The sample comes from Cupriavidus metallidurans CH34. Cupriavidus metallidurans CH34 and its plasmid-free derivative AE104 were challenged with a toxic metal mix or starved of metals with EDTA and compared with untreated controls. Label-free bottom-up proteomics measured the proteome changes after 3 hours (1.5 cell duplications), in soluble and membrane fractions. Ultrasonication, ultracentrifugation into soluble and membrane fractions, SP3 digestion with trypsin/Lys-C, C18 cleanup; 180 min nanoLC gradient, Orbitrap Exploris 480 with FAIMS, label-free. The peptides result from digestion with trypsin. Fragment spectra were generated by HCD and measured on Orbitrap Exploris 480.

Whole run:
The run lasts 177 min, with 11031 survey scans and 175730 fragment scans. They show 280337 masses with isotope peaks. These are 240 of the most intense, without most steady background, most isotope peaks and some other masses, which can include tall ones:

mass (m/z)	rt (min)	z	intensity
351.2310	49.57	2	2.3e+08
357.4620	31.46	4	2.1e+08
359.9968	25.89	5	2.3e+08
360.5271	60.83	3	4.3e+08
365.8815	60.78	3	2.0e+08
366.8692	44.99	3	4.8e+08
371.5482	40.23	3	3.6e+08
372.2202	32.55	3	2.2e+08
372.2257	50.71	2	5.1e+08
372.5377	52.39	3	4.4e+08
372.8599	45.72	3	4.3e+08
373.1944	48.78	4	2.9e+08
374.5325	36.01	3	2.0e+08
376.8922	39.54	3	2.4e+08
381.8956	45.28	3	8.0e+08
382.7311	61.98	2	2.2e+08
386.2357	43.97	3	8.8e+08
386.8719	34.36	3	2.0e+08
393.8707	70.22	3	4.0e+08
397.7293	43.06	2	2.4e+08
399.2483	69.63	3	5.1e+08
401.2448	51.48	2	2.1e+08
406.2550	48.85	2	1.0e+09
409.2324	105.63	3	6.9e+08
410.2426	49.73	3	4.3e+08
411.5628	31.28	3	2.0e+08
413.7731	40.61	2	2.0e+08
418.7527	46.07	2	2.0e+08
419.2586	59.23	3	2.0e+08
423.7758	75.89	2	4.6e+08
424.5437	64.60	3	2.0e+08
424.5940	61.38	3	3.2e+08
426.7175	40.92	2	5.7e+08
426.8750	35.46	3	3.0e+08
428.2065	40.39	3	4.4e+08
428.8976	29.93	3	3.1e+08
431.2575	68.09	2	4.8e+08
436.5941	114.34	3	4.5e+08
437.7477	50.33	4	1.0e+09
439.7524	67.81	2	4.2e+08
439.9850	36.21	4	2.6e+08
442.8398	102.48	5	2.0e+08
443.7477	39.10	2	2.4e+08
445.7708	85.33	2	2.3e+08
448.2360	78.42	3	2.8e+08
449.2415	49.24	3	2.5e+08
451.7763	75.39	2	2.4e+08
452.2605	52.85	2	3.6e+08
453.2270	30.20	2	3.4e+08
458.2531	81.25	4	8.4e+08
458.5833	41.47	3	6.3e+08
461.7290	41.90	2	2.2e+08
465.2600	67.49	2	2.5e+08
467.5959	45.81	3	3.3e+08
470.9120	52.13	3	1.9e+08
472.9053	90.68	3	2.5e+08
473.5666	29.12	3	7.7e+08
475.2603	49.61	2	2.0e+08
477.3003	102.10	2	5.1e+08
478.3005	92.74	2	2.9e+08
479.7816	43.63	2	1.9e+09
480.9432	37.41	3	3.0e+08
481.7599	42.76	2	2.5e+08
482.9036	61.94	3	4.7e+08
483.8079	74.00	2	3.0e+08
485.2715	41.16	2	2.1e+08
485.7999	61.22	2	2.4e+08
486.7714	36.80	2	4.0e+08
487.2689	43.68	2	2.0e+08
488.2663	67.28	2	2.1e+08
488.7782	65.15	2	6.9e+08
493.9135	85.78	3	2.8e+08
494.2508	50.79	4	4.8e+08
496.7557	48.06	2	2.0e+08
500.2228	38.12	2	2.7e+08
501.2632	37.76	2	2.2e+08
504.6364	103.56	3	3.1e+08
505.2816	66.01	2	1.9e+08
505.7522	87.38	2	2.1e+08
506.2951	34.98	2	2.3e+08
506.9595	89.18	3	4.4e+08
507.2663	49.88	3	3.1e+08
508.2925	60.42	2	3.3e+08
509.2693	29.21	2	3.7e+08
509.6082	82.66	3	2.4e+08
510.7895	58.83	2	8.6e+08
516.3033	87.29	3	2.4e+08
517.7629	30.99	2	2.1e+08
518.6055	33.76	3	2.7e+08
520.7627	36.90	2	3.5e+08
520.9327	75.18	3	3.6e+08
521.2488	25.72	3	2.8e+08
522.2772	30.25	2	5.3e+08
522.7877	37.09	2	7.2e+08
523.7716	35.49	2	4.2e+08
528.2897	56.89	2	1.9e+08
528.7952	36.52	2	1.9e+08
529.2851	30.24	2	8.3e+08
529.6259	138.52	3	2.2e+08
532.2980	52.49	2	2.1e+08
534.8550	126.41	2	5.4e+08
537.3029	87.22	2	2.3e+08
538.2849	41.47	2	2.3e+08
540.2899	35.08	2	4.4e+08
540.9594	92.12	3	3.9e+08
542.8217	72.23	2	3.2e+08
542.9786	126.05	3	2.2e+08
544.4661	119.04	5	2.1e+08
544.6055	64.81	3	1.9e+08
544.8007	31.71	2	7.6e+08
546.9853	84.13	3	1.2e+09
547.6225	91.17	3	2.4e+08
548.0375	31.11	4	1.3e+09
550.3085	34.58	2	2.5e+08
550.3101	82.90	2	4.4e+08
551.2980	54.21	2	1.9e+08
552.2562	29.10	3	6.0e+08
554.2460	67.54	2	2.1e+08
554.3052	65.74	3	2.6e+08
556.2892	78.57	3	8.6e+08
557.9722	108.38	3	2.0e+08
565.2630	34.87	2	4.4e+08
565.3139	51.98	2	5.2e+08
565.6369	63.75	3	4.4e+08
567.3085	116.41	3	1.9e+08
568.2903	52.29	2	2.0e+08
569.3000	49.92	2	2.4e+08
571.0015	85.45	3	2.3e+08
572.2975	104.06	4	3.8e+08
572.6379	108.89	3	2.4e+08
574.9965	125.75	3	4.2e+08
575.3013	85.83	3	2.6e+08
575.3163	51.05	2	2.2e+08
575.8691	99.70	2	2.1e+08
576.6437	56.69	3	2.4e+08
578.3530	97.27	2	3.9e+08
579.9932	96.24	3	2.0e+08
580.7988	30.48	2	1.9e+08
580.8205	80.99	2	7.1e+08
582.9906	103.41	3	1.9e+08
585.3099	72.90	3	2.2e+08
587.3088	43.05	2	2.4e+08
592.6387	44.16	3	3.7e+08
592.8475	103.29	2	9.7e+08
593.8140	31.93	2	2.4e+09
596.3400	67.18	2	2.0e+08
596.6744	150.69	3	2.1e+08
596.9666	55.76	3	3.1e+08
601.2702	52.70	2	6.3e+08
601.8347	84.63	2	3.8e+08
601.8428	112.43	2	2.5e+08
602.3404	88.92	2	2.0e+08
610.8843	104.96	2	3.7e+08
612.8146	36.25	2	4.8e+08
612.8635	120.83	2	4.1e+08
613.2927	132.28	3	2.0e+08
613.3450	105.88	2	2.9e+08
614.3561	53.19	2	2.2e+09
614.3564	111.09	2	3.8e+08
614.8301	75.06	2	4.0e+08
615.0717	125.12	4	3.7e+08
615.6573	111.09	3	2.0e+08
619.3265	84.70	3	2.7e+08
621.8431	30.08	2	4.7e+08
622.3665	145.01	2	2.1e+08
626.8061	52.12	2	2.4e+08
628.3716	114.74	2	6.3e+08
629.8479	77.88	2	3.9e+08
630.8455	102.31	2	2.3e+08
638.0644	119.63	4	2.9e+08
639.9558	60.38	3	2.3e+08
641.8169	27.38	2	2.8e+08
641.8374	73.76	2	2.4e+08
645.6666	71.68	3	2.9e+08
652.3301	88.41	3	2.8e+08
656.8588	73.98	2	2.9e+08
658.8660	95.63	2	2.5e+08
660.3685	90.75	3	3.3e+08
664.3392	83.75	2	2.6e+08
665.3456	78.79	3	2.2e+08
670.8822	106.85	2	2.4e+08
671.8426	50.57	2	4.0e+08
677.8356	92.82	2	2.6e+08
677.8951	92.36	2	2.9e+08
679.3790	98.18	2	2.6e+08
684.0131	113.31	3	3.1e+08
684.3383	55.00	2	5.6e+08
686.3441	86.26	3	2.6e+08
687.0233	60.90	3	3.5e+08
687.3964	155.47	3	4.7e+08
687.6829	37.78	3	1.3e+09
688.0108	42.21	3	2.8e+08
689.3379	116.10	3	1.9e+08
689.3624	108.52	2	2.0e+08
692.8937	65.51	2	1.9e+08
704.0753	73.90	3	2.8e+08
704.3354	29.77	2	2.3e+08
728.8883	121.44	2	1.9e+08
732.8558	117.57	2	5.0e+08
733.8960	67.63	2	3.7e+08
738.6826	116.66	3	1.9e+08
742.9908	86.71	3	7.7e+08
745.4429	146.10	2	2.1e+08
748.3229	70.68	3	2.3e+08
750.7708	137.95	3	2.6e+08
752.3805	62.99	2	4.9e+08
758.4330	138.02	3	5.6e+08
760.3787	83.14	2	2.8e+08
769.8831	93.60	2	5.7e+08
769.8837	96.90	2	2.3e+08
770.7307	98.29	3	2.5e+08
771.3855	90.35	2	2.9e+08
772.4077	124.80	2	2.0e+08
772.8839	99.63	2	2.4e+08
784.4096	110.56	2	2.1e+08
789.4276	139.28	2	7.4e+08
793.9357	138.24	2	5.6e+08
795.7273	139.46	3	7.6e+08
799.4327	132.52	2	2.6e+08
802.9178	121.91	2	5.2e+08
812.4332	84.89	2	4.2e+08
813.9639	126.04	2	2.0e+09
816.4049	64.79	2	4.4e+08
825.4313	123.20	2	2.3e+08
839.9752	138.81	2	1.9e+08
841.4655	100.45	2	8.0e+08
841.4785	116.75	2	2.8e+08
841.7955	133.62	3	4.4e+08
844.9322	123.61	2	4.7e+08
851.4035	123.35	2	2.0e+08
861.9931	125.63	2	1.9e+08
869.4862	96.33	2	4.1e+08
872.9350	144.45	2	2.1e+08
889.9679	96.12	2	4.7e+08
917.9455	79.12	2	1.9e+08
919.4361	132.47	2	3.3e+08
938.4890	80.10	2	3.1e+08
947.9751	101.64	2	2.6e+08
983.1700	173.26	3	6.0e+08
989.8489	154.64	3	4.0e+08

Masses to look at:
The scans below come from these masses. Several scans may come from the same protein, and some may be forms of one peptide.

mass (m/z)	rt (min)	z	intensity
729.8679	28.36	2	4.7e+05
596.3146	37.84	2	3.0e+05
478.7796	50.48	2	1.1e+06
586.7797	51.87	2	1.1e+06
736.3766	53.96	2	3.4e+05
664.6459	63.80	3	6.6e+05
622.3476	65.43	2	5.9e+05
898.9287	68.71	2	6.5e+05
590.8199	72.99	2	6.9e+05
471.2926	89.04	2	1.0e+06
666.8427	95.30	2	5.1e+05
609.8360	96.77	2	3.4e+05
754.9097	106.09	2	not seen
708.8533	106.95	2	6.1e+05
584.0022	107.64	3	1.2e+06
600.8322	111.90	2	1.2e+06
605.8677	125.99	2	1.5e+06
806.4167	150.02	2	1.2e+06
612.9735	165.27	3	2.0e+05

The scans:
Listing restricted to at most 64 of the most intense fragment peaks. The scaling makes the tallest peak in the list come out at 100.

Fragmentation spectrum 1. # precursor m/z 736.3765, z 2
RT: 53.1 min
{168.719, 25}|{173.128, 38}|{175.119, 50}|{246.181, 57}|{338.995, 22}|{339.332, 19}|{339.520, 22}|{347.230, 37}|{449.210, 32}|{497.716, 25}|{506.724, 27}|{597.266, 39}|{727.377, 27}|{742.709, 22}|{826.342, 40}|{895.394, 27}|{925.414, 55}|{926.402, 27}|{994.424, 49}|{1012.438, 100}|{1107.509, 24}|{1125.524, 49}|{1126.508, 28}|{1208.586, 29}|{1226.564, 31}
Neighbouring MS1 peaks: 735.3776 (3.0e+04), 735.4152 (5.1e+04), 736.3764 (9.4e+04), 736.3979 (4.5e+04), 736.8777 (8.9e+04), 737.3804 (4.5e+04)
Interpretation: none found

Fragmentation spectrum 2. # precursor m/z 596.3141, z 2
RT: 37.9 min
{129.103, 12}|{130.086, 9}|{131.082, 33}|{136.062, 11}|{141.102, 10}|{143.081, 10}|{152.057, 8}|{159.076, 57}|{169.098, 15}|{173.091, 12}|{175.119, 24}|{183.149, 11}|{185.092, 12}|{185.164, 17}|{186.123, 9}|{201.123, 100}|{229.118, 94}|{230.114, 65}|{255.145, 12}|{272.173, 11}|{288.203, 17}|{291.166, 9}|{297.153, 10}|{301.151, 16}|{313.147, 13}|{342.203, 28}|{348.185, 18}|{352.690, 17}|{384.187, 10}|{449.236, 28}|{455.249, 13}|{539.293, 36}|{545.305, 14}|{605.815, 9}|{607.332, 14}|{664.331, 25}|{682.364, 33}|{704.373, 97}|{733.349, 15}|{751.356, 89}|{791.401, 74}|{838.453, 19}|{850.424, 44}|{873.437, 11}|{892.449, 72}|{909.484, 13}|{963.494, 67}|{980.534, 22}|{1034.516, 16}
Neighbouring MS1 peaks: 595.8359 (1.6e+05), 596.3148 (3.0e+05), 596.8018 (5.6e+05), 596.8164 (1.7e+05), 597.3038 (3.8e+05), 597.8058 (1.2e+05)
Interpretation: DLLVSSQTGSGK (99%)
From: ATP-dependent RNA helicase (rhlE2, Q1LK85)
Marked peaks: a(2) = 201.123, b(2) = 229.118, y(8) = 751.356, y(10) = 963.494, y(9) = 850.424, b(3) = 342.203, y(5) = 449.236, y(7) = 664.331, y(4) = 348.185, y(8)-H2O = 733.349, y(1)-H2O = 129.103, y(3) = 291.166, y(1)-NH3 = 130.086, y(2)-H2O = 186.123
Probably co-isolated: SAAATSPTSFPR (2+), giving b(2) = 159.076, y(1) = 175.119, b(3) = 230.114, y(2) = 272.173, b(4) = 301.151, y(6) = 704.373, y(7) = 791.401, y(8) = 892.449

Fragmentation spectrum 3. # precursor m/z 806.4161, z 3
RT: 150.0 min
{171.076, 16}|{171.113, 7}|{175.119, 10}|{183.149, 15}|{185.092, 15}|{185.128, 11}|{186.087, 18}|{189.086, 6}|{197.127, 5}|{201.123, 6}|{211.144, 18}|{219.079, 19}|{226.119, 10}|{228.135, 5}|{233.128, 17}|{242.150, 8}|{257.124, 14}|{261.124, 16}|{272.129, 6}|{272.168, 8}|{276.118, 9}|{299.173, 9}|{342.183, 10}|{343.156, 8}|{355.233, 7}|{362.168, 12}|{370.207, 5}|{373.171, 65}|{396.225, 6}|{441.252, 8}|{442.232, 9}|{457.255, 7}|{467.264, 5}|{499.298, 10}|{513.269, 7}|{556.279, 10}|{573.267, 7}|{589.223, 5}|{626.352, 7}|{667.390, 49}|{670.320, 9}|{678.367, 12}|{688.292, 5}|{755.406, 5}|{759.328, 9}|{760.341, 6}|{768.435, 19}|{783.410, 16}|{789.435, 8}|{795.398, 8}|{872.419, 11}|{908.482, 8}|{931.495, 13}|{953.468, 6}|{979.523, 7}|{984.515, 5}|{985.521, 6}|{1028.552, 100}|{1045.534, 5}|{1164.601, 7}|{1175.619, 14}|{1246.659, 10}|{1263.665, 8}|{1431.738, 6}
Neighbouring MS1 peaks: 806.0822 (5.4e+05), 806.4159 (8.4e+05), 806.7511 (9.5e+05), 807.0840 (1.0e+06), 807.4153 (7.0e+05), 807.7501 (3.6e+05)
Interpretation: none found

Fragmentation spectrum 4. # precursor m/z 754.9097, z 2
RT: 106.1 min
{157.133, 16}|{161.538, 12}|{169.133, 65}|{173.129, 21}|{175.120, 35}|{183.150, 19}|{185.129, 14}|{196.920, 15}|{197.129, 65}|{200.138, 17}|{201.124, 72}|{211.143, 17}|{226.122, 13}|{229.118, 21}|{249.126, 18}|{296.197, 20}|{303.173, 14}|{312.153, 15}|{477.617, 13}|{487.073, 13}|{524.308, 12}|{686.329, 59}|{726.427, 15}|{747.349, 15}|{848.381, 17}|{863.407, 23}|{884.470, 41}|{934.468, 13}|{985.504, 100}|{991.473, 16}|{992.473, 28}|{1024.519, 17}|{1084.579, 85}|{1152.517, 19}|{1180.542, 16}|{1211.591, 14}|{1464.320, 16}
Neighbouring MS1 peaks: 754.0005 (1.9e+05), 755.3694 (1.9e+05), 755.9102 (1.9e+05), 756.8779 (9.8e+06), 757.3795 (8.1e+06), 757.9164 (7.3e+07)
Interpretation: IDPVVTYLNVGYR (85%)
From: Porin, OmpW family (ompW1, Q1LHH8)
Marked peaks: y(8) = 985.504, y(9) = 1084.579, a(2) = 201.124, y(7) = 884.470, y(1) = 175.120, b(2) = 229.118, int(PVV) = 296.197, int(DPV) = 312.153, b(5) = 524.308

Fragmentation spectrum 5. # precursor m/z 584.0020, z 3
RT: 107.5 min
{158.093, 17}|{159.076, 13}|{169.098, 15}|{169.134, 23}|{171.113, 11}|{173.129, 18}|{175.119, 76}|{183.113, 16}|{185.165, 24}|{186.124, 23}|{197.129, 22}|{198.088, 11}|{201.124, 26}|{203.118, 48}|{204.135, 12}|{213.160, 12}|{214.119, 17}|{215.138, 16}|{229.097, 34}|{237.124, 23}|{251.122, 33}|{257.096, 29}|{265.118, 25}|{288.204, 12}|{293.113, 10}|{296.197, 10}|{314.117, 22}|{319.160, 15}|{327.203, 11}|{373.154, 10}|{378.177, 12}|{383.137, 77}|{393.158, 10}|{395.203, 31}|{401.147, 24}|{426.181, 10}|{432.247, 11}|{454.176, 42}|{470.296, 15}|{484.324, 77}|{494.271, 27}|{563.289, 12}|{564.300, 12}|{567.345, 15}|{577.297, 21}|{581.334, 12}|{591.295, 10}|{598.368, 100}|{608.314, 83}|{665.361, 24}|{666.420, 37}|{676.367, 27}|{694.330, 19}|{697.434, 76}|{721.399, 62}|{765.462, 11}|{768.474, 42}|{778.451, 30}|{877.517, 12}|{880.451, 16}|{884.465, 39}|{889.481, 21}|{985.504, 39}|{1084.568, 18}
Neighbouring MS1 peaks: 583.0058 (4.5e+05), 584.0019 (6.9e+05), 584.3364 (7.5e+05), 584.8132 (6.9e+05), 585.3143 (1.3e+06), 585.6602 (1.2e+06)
Compared with scan 4, the neutral mass is about 241.18 Da heavier. Recurring here: scan 4's y(1), y(7), y(8) and y(9). Shifted by that mass: scan 4's b(2) to 470.296 (b(4) here).
Interpretation: IKIDPVVTYLNVGYR (99%)
From: Porin, OmpW family (ompW1, Q1LHH8)
Marked peaks: y(5) = 608.314, y(1) = 175.119, y(6) = 721.399, y(8) = 985.504, y(7) = 884.465, b(6) = 666.420, y(3) = 395.203, y(4) = 494.271, b(3)-H2O++ = 169.134, y(9) = 1084.568, y(1)-NH3 = 158.093, b(5) = 567.345, b(4) = 470.296, y(3)-NH3 = 378.177, int(LNV) = 327.203, int(PVV) = 296.197

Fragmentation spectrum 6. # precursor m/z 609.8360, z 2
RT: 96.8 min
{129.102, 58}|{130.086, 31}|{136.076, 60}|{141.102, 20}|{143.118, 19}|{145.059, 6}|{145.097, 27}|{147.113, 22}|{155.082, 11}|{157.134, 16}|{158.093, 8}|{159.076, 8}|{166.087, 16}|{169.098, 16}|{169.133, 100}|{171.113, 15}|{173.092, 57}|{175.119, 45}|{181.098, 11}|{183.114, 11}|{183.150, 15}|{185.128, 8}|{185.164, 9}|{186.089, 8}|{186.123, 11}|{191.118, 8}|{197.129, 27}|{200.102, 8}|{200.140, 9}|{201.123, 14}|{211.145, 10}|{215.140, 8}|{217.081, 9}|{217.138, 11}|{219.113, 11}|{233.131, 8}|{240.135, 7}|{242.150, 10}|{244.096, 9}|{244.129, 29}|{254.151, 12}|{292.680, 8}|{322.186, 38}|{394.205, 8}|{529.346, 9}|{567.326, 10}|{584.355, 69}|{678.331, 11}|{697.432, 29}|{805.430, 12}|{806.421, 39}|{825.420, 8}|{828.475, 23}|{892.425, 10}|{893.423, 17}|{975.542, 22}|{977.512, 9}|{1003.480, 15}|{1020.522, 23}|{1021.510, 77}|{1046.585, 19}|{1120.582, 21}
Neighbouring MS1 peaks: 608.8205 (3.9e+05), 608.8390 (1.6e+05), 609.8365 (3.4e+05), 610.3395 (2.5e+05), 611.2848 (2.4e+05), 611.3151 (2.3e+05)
Interpretation: TAAFMLPAIQR (99%)
From: ATP-dependent RNA helicase (rhlE2, Q1LK85)
Marked peaks: y(5) = 584.355, b(2) = 173.092, y(1) = 175.119, y(6) = 697.432, b(3) = 244.129, a(2) = 145.097, y(7) = 828.475, y(8) = 975.542, y(9) = 1046.585, b(2)-H2O = 155.082, y(5)-NH3 = 567.326, y(1)-NH3 = 158.093, y(5)++ = 292.680

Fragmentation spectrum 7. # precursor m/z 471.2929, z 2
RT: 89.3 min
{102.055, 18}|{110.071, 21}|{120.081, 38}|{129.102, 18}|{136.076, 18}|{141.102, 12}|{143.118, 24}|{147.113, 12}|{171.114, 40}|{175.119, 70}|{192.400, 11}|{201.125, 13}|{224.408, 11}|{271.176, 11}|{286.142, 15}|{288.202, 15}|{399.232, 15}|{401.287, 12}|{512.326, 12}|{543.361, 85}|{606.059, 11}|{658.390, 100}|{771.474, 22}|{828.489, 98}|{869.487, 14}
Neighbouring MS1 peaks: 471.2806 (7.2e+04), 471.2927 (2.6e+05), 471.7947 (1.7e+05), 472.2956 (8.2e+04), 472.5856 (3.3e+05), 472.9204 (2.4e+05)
Interpretation: LGLDAAILR (99%)
From: ATP-dependent RNA helicase (rhlE2, Q1LK85)
Marked peaks: y(6) = 658.390, y(8) = 828.489, y(5) = 543.361, y(1) = 175.119, b(2) = 171.114, a(2) = 143.118, y(7) = 771.474, y(2) = 288.202, int(GLD) = 286.142, y(3) = 401.287, y(2)-NH3 = 271.176

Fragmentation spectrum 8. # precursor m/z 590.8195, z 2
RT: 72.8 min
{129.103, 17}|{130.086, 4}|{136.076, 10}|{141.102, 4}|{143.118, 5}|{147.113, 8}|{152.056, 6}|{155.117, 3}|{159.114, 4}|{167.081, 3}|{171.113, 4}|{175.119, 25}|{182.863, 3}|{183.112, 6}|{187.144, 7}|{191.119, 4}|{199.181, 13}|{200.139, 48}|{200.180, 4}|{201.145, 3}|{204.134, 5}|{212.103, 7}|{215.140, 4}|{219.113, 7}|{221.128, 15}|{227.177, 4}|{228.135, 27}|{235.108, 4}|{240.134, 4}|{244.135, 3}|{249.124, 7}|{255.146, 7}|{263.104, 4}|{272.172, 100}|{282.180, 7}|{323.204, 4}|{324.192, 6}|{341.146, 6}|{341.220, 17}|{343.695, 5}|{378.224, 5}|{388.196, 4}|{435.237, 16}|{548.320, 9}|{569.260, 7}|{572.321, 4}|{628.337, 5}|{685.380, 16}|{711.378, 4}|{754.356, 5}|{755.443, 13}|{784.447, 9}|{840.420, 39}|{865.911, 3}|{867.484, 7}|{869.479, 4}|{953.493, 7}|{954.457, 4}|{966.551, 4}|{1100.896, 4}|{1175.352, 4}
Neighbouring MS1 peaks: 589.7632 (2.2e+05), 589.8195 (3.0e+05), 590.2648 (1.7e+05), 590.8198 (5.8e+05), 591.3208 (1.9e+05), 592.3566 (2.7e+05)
Interpretation: NLLPDQIDPR (99%)
From: D-aminopeptidase M55 (dppA, Q1LNI1)
Marked peaks: y(2) = 272.172, a(2) = 200.139, y(7) = 840.420, b(2) = 228.135, y(1) = 175.119, b(3) = 341.220, int(LL-CO) = 199.181, y(8) = 953.493, int(PDQID) = 569.260, y(2)-NH3 = 255.146, int(PDQ) = 341.146, b(3)-NH3 = 324.192, y(5) = 628.337, int(LL) = 227.177, b(3)-H2O = 323.204, a(2) isotope = 201.145

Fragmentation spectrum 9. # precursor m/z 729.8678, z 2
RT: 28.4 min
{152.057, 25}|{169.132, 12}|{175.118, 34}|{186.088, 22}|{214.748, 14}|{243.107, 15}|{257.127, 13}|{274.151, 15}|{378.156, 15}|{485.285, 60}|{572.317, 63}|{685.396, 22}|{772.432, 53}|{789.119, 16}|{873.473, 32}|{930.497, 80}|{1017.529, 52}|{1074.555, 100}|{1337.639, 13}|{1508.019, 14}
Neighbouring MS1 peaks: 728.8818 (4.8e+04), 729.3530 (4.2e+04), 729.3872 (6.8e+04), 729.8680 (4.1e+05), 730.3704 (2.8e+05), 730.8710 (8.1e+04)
Interpretation: AAGGQGSGTSLSPAAAR (99%)
From: D-aminopeptidase M55 (dppA, Q1LNI1)
Marked peaks: y(12) = 1074.555, y(10) = 930.497, y(6) = 572.317, y(5) = 485.285, y(8) = 772.432, y(11) = 1017.529, y(1) = 175.118, y(9) = 873.473, y(7) = 685.396, int(GQ) = 186.088, int(GGQ) = 243.107, b(4) = 257.127

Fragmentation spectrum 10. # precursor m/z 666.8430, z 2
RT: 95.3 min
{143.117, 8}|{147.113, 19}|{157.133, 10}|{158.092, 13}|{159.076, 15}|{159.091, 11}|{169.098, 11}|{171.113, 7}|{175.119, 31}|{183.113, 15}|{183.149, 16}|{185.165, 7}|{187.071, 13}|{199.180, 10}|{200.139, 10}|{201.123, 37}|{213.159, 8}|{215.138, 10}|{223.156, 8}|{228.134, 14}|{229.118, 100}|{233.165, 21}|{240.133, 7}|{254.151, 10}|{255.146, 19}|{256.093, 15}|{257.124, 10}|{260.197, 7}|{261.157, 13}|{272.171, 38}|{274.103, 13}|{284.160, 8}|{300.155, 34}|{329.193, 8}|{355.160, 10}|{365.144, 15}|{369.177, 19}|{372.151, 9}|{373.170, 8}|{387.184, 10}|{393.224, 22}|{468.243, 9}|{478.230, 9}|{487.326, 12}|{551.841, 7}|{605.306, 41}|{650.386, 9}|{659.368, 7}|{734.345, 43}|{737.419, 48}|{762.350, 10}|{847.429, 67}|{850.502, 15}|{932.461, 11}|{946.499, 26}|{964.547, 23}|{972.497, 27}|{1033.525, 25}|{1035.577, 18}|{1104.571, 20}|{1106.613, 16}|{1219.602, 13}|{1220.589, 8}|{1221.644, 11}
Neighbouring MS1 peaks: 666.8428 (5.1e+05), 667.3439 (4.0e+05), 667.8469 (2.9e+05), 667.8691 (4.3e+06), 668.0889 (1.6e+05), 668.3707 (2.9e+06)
Interpretation: IDASVIEGFEPR (99%)
From: ATP-dependent RNA helicase (rhlE2, Q1LK85)
Marked peaks: b(2) = 229.118, y(7) = 847.429, y(6) = 734.345, y(5) = 605.306, y(2) = 272.171, a(2) = 201.123, b(3) = 300.155, y(1) = 175.119, y(8) = 946.499, y(9) = 1033.525, y(10) = 1104.571, y(2)-NH3 = 255.146, b(4)-H2O = 369.177, int(AS) = 159.076, int(DAS-H2O) = 256.093, y(1)-NH3 = 158.092, y(11) = 1219.602, int(DAS) = 274.103, int(DA) = 187.071, b(9) = 932.461, b(4) = 387.184, b(5)-H2O = 468.243, int(DASV) = 373.170, int(VI) = 213.159, int(VI-CO) = 185.165

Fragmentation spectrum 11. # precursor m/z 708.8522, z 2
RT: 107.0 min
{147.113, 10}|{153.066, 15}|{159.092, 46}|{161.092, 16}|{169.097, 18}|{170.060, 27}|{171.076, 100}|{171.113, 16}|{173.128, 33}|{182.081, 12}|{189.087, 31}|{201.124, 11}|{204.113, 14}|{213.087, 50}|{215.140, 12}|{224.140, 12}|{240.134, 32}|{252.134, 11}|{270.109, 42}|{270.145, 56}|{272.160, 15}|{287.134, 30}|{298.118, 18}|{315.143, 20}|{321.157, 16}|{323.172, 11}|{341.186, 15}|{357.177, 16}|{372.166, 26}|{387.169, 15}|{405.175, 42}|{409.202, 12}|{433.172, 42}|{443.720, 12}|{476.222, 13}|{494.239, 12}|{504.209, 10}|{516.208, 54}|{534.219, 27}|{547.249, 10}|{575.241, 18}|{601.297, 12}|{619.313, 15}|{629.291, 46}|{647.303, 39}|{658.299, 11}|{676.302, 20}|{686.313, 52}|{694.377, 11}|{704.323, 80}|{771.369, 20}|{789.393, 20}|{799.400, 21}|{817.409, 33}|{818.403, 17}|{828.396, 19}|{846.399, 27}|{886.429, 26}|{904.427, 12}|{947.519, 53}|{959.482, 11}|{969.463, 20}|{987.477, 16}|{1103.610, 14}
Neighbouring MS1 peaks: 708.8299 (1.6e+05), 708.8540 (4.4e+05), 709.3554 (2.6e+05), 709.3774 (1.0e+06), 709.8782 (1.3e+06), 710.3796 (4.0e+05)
Interpretation: WLDRADRDDVR (40%)
From: Haem-binding uptake Tiki superfamily ChaN domain-containing protein (Rmet_3583, Q1LHC1), if the peptide is right
Marked peaks: W immonium = 159.092, y(7) = 846.399, y(7)-H2O = 828.396

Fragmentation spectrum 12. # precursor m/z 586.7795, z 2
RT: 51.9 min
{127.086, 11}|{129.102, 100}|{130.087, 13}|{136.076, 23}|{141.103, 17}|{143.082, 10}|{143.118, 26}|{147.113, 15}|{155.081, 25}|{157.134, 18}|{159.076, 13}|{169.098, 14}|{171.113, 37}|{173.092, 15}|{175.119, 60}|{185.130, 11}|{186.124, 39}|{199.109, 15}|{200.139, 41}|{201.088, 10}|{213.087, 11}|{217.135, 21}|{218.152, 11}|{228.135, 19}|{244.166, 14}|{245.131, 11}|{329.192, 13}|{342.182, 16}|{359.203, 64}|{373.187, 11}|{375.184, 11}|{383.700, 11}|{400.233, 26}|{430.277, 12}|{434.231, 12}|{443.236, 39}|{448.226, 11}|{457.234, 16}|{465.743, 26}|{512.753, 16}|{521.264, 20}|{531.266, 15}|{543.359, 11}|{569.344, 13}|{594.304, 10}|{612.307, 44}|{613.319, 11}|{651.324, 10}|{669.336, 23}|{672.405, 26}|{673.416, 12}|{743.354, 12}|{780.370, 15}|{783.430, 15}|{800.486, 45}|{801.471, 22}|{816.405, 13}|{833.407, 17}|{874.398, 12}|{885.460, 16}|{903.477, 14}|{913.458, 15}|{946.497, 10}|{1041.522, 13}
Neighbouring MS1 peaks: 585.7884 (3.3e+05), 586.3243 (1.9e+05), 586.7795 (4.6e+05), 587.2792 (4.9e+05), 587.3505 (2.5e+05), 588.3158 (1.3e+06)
Interpretation: unidentified

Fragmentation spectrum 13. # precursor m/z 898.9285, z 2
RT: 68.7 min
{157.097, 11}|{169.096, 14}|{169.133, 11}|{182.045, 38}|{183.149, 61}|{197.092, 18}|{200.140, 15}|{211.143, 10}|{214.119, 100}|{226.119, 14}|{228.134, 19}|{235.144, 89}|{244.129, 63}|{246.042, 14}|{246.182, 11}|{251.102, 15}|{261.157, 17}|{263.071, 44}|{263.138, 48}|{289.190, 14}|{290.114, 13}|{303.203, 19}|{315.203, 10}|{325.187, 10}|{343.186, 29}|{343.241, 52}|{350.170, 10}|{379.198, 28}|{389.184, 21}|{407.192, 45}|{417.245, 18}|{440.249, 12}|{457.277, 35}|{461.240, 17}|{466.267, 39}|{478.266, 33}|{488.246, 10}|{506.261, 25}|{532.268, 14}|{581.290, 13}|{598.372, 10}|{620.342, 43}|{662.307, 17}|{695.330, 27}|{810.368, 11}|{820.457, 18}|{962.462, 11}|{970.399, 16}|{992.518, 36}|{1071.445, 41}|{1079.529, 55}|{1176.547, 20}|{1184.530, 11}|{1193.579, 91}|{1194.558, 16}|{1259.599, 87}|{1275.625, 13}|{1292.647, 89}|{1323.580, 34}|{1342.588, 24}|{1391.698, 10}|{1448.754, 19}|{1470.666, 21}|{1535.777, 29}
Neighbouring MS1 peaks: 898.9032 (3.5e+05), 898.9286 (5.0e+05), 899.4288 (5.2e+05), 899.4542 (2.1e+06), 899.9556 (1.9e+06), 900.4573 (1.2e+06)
Interpretation: unknown

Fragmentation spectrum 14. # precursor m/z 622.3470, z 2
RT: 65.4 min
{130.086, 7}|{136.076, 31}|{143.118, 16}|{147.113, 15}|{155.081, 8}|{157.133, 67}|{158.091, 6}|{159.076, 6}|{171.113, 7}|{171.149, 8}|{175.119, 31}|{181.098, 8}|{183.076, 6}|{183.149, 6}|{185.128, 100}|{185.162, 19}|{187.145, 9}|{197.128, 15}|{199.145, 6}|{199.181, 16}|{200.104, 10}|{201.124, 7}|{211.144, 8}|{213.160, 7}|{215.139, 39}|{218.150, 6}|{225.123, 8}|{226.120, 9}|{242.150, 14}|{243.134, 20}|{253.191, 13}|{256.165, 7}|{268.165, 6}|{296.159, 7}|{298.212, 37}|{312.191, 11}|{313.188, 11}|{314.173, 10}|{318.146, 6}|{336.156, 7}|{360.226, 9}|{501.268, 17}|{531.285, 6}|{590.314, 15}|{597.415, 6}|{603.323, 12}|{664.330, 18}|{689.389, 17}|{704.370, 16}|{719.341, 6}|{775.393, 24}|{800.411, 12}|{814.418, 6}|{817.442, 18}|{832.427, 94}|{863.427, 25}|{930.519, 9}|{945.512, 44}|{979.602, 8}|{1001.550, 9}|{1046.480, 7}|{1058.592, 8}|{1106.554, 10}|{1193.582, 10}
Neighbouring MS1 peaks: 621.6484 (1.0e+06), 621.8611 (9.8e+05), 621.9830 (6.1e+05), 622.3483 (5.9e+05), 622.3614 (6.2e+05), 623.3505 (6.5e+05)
Interpretation: ELALQVTEAAAK (99%)
From: ATP-dependent RNA helicase (rhlE2, Q1LK85)
Marked peaks: a(2) = 215.139, int(LAL) = 298.212, b(2) = 243.134, y(8) = 817.442, y(7) = 689.389, y(1) = 147.113, y(6) = 590.314, y(8)-NH3 = 800.411, int(ALQ) = 313.188, b(3) = 314.173, y(4) = 360.226, y(10) = 1001.550, y(9) = 930.519, b(2)-H2O = 225.123, y(1)-NH3 = 130.086, b(3)-H2O = 296.159, y(2)-NH3 = 201.124, y(2) = 218.150

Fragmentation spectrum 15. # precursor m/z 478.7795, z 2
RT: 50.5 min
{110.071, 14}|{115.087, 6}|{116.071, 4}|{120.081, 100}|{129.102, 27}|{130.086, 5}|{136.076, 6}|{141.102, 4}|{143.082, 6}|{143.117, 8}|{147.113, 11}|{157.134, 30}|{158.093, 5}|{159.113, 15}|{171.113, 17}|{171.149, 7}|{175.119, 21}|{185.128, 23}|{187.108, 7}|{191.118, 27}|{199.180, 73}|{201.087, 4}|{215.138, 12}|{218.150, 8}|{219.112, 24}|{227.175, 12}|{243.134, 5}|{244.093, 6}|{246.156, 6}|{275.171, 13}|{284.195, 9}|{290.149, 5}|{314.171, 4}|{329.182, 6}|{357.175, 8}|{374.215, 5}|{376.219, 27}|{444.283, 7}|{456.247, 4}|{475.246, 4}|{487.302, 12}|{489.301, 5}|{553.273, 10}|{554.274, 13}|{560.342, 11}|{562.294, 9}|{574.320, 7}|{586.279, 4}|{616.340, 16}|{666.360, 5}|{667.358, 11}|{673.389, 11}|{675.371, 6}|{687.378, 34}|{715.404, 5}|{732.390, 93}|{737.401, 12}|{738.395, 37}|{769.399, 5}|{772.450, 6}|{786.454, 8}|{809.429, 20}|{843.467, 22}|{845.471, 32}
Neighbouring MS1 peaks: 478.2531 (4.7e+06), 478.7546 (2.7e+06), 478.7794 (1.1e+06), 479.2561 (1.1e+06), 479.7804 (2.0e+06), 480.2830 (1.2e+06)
Interpretation: LGVAELQAR (99%)
From: N-Formylglutamate amidohydrolase (hutG, Q1LPQ9)
Marked peaks: y(6) = 687.378, y(8) = 843.467, y(1) = 175.119, b(2) = 171.113, y(5) = 616.340, y(4) = 487.302, a(2) = 143.117, y(7) = 786.454, y(2) = 246.156, y(1)-NH3 = 158.093, y(3) = 374.215

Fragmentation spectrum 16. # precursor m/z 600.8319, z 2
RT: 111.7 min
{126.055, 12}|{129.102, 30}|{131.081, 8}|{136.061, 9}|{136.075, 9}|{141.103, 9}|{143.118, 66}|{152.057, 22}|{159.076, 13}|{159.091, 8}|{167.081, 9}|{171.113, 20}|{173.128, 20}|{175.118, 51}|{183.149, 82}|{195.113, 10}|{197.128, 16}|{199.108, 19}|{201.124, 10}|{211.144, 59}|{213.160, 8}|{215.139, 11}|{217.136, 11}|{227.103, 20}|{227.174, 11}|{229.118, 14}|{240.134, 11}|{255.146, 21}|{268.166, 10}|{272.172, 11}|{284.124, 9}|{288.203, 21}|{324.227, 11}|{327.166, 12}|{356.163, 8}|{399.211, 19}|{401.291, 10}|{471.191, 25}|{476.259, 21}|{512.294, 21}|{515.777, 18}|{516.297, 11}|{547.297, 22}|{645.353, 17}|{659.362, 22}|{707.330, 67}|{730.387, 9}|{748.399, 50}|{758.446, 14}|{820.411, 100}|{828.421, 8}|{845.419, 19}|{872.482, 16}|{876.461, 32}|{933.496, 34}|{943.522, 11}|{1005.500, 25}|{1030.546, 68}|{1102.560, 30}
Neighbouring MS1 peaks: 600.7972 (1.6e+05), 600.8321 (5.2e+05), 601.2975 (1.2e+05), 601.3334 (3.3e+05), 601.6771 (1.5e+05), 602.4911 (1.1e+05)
Interpretation: GIPLLC[+57.0215]AGFPR (99%)
From: N-Formylglutamate amidohydrolase (hutG, Q1LPQ9)
Marked peaks: y(7) = 820.411, y(9) = 1030.546, y(6) = 707.330, a(2) = 143.118, y(1) = 175.118, y(8) = 933.496, y(5) = 547.297, y(4) = 476.259, y(2)-NH3 = 255.146, b(2) = 171.113, y(9)++ = 515.777, y(2) = 272.172, int(IPL) = 324.227, b(3) = 268.166

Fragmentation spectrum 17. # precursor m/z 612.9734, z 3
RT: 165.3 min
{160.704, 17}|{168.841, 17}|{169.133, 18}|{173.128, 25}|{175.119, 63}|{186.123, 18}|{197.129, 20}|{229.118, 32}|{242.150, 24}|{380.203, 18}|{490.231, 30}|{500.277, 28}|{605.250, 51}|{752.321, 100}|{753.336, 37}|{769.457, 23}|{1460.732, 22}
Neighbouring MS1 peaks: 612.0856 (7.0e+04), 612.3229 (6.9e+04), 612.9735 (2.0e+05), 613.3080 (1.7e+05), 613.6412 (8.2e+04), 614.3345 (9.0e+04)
Interpretation: IDLSALEMLVFDEADR (90%)
From: ATP-dependent RNA helicase (rhlE2, Q1LK85)
Marked peaks: y(6) = 752.321, y(1) = 175.119, y(5) = 605.250, b(2) = 229.118, y(4) = 490.231, b(5) = 500.277

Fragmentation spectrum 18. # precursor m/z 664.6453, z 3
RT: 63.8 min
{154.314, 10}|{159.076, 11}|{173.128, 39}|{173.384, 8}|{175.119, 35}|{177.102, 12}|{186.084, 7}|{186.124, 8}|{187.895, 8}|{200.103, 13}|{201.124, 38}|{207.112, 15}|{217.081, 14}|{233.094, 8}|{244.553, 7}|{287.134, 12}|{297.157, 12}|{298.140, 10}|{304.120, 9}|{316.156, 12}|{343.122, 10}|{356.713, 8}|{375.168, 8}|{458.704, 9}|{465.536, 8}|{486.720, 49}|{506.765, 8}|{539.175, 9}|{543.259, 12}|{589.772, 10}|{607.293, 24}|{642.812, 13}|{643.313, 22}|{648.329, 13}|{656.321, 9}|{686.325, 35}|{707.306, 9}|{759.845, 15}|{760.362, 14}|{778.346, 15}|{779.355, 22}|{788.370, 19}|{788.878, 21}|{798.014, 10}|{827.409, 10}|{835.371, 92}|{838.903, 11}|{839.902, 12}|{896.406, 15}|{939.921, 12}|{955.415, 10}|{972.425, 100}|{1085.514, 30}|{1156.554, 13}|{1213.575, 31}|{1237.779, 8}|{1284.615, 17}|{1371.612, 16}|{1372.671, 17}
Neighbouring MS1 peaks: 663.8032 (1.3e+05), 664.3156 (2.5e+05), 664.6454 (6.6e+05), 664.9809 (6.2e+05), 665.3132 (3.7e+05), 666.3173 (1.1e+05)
Interpretation: LSDTGFSAGALHGDMTQGAR (99%)
From: ATP-dependent RNA helicase (rhlE2, Q1LK85)
Marked peaks: y(9) = 972.425, y(8) = 835.371, y(9)++ = 486.720, a(2) = 173.128, b(2) = 201.124, y(14)++ = 686.325, y(1) = 175.119, y(12) = 1213.575, y(10) = 1085.514, y(12)++ = 607.293, b(8) = 779.355, y(16)++ isotope = 788.878, y(16)++ = 788.370, y(13) = 1284.615, y(15)++ = 759.845, y(18)++ = 896.406, y(7) = 778.346, int(DT) = 217.081, y(13)++ = 642.812, y(11) = 1156.554, int(AGA) = 200.103, b(3) = 316.156, y(10)++ = 543.259, y(19)++ = 939.921, int(TQG) = 287.134, int(TG) = 159.076, y(17)++ = 838.903, y(9)-NH3 = 955.415, b(3)-H2O = 298.140, int(MT) = 233.094

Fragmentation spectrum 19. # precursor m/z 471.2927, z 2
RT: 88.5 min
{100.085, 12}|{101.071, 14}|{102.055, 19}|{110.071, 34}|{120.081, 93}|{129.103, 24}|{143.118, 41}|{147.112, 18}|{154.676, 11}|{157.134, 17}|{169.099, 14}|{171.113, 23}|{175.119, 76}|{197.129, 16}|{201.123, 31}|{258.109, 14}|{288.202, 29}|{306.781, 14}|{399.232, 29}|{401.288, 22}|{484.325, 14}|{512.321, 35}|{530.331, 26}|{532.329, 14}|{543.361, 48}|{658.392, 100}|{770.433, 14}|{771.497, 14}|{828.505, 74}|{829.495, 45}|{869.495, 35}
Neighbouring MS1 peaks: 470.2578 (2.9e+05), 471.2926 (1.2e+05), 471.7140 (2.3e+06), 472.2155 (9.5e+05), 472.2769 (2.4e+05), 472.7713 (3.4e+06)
Same precursor as scan 7. Recurring here: that scan's b(2), y(1), y(2), y(3), y(5), y(6) and y(8).
Interpretation: LGLDAAILR (99%)
From: ATP-dependent RNA helicase (rhlE2, Q1LK85)
Marked peaks: y(6) = 658.392, y(1) = 175.119, y(8) = 828.505, y(5) = 543.361, a(2) = 143.118, y(2) = 288.202, b(4) = 399.232, b(2) = 171.113, y(3) = 401.288, int(DAA) = 258.109

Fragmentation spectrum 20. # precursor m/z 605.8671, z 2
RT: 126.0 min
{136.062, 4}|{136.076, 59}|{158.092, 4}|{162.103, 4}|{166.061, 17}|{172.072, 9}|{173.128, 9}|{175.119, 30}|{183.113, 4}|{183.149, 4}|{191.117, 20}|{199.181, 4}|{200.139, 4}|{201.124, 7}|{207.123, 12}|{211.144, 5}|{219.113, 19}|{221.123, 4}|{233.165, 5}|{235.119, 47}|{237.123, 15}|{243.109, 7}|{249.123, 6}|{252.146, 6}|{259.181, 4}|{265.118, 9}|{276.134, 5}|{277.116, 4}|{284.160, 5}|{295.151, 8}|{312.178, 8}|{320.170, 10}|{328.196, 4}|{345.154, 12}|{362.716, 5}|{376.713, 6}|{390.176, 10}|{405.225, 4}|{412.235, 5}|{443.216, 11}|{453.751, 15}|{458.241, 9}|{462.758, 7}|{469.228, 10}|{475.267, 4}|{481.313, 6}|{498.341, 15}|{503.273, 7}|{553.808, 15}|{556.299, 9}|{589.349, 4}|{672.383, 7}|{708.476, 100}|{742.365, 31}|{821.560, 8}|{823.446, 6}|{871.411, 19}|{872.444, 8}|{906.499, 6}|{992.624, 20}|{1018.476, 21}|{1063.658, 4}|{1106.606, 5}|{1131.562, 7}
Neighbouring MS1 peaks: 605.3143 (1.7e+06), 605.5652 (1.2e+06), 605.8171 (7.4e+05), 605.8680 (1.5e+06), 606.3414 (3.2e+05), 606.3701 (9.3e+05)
Interpretation: FAGNLPLPLLR (99%)
From: N-Formylglutamate amidohydrolase (hutG, Q1LPQ9)
Marked peaks: y(6) = 708.476, y(1) = 175.119, a(2) = 191.117, y(9) = 992.624, b(2) = 219.113, y(4) = 498.341, b(4) = 390.176, y(7) = 821.560, int(AGN) = 243.109, y(4)-NH3 = 481.313, b(9)-NH3 = 906.499, b(3) = 276.134, y(10) = 1063.658, y(1)-NH3 = 158.092

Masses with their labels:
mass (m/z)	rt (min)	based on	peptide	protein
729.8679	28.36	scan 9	AAGGQGSGTSLSPAAAR	dppA
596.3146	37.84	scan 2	DLLVSSQTGSGK	rhlE2
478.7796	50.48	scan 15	LGVAELQAR	hutG
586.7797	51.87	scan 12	no label	-
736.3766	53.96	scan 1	no label	-
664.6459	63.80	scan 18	LSDTGFSAGALHGDMTQGAR	rhlE2
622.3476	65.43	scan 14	ELALQVTEAAAK	rhlE2
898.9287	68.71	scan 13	no label	-
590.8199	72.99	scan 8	NLLPDQIDPR	dppA
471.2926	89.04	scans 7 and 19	LGLDAAILR	rhlE2
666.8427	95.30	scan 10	IDASVIEGFEPR	rhlE2
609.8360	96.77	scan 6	TAAFMLPAIQR	rhlE2
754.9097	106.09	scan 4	IDPVVTYLNVGYR	ompW1
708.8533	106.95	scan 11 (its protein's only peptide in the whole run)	WLDRADRDDVR (only a guess)	Haem-binding uptake Tiki superfamily ChaN domain-containing protein (Q1LHC1), if the peptide is right (rests on one peptide)
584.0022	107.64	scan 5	IKIDPVVTYLNVGYR	ompW1
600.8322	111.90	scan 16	GIPLLC[+57.0215]AGFPR	hutG
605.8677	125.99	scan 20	FAGNLPLPLLR	hutG
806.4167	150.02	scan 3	no label	-
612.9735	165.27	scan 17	IDLSALEMLVFDEADR	rhlE2

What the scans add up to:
- Scans 2, 6, 7, 10, 14, 17, 18 and 19: 7 peptides of ATP-dependent RNA helicase (rhlE2, Q1LK85). These scans cover residues 54-62, 88-110, 149-160, 209-224, 330-349 and 433-444 of its 634 residues.
- Scans 4 and 5: 2 peptides of Porin, OmpW family (ompW1, Q1LHH8). These scans cover residues 226-240 of its 241 residues.
- Scans 8 and 9: 2 peptides of D-aminopeptidase M55 (dppA, Q1LNI1). These scans cover residues 65-74 and 176-192 of its 275 residues.
- Scans 15, 16 and 20: 3 peptides of N-Formylglutamate amidohydrolase (hutG, Q1LPQ9). These scans cover residues 42-52, 70-80 and 133-141 of its 290 residues.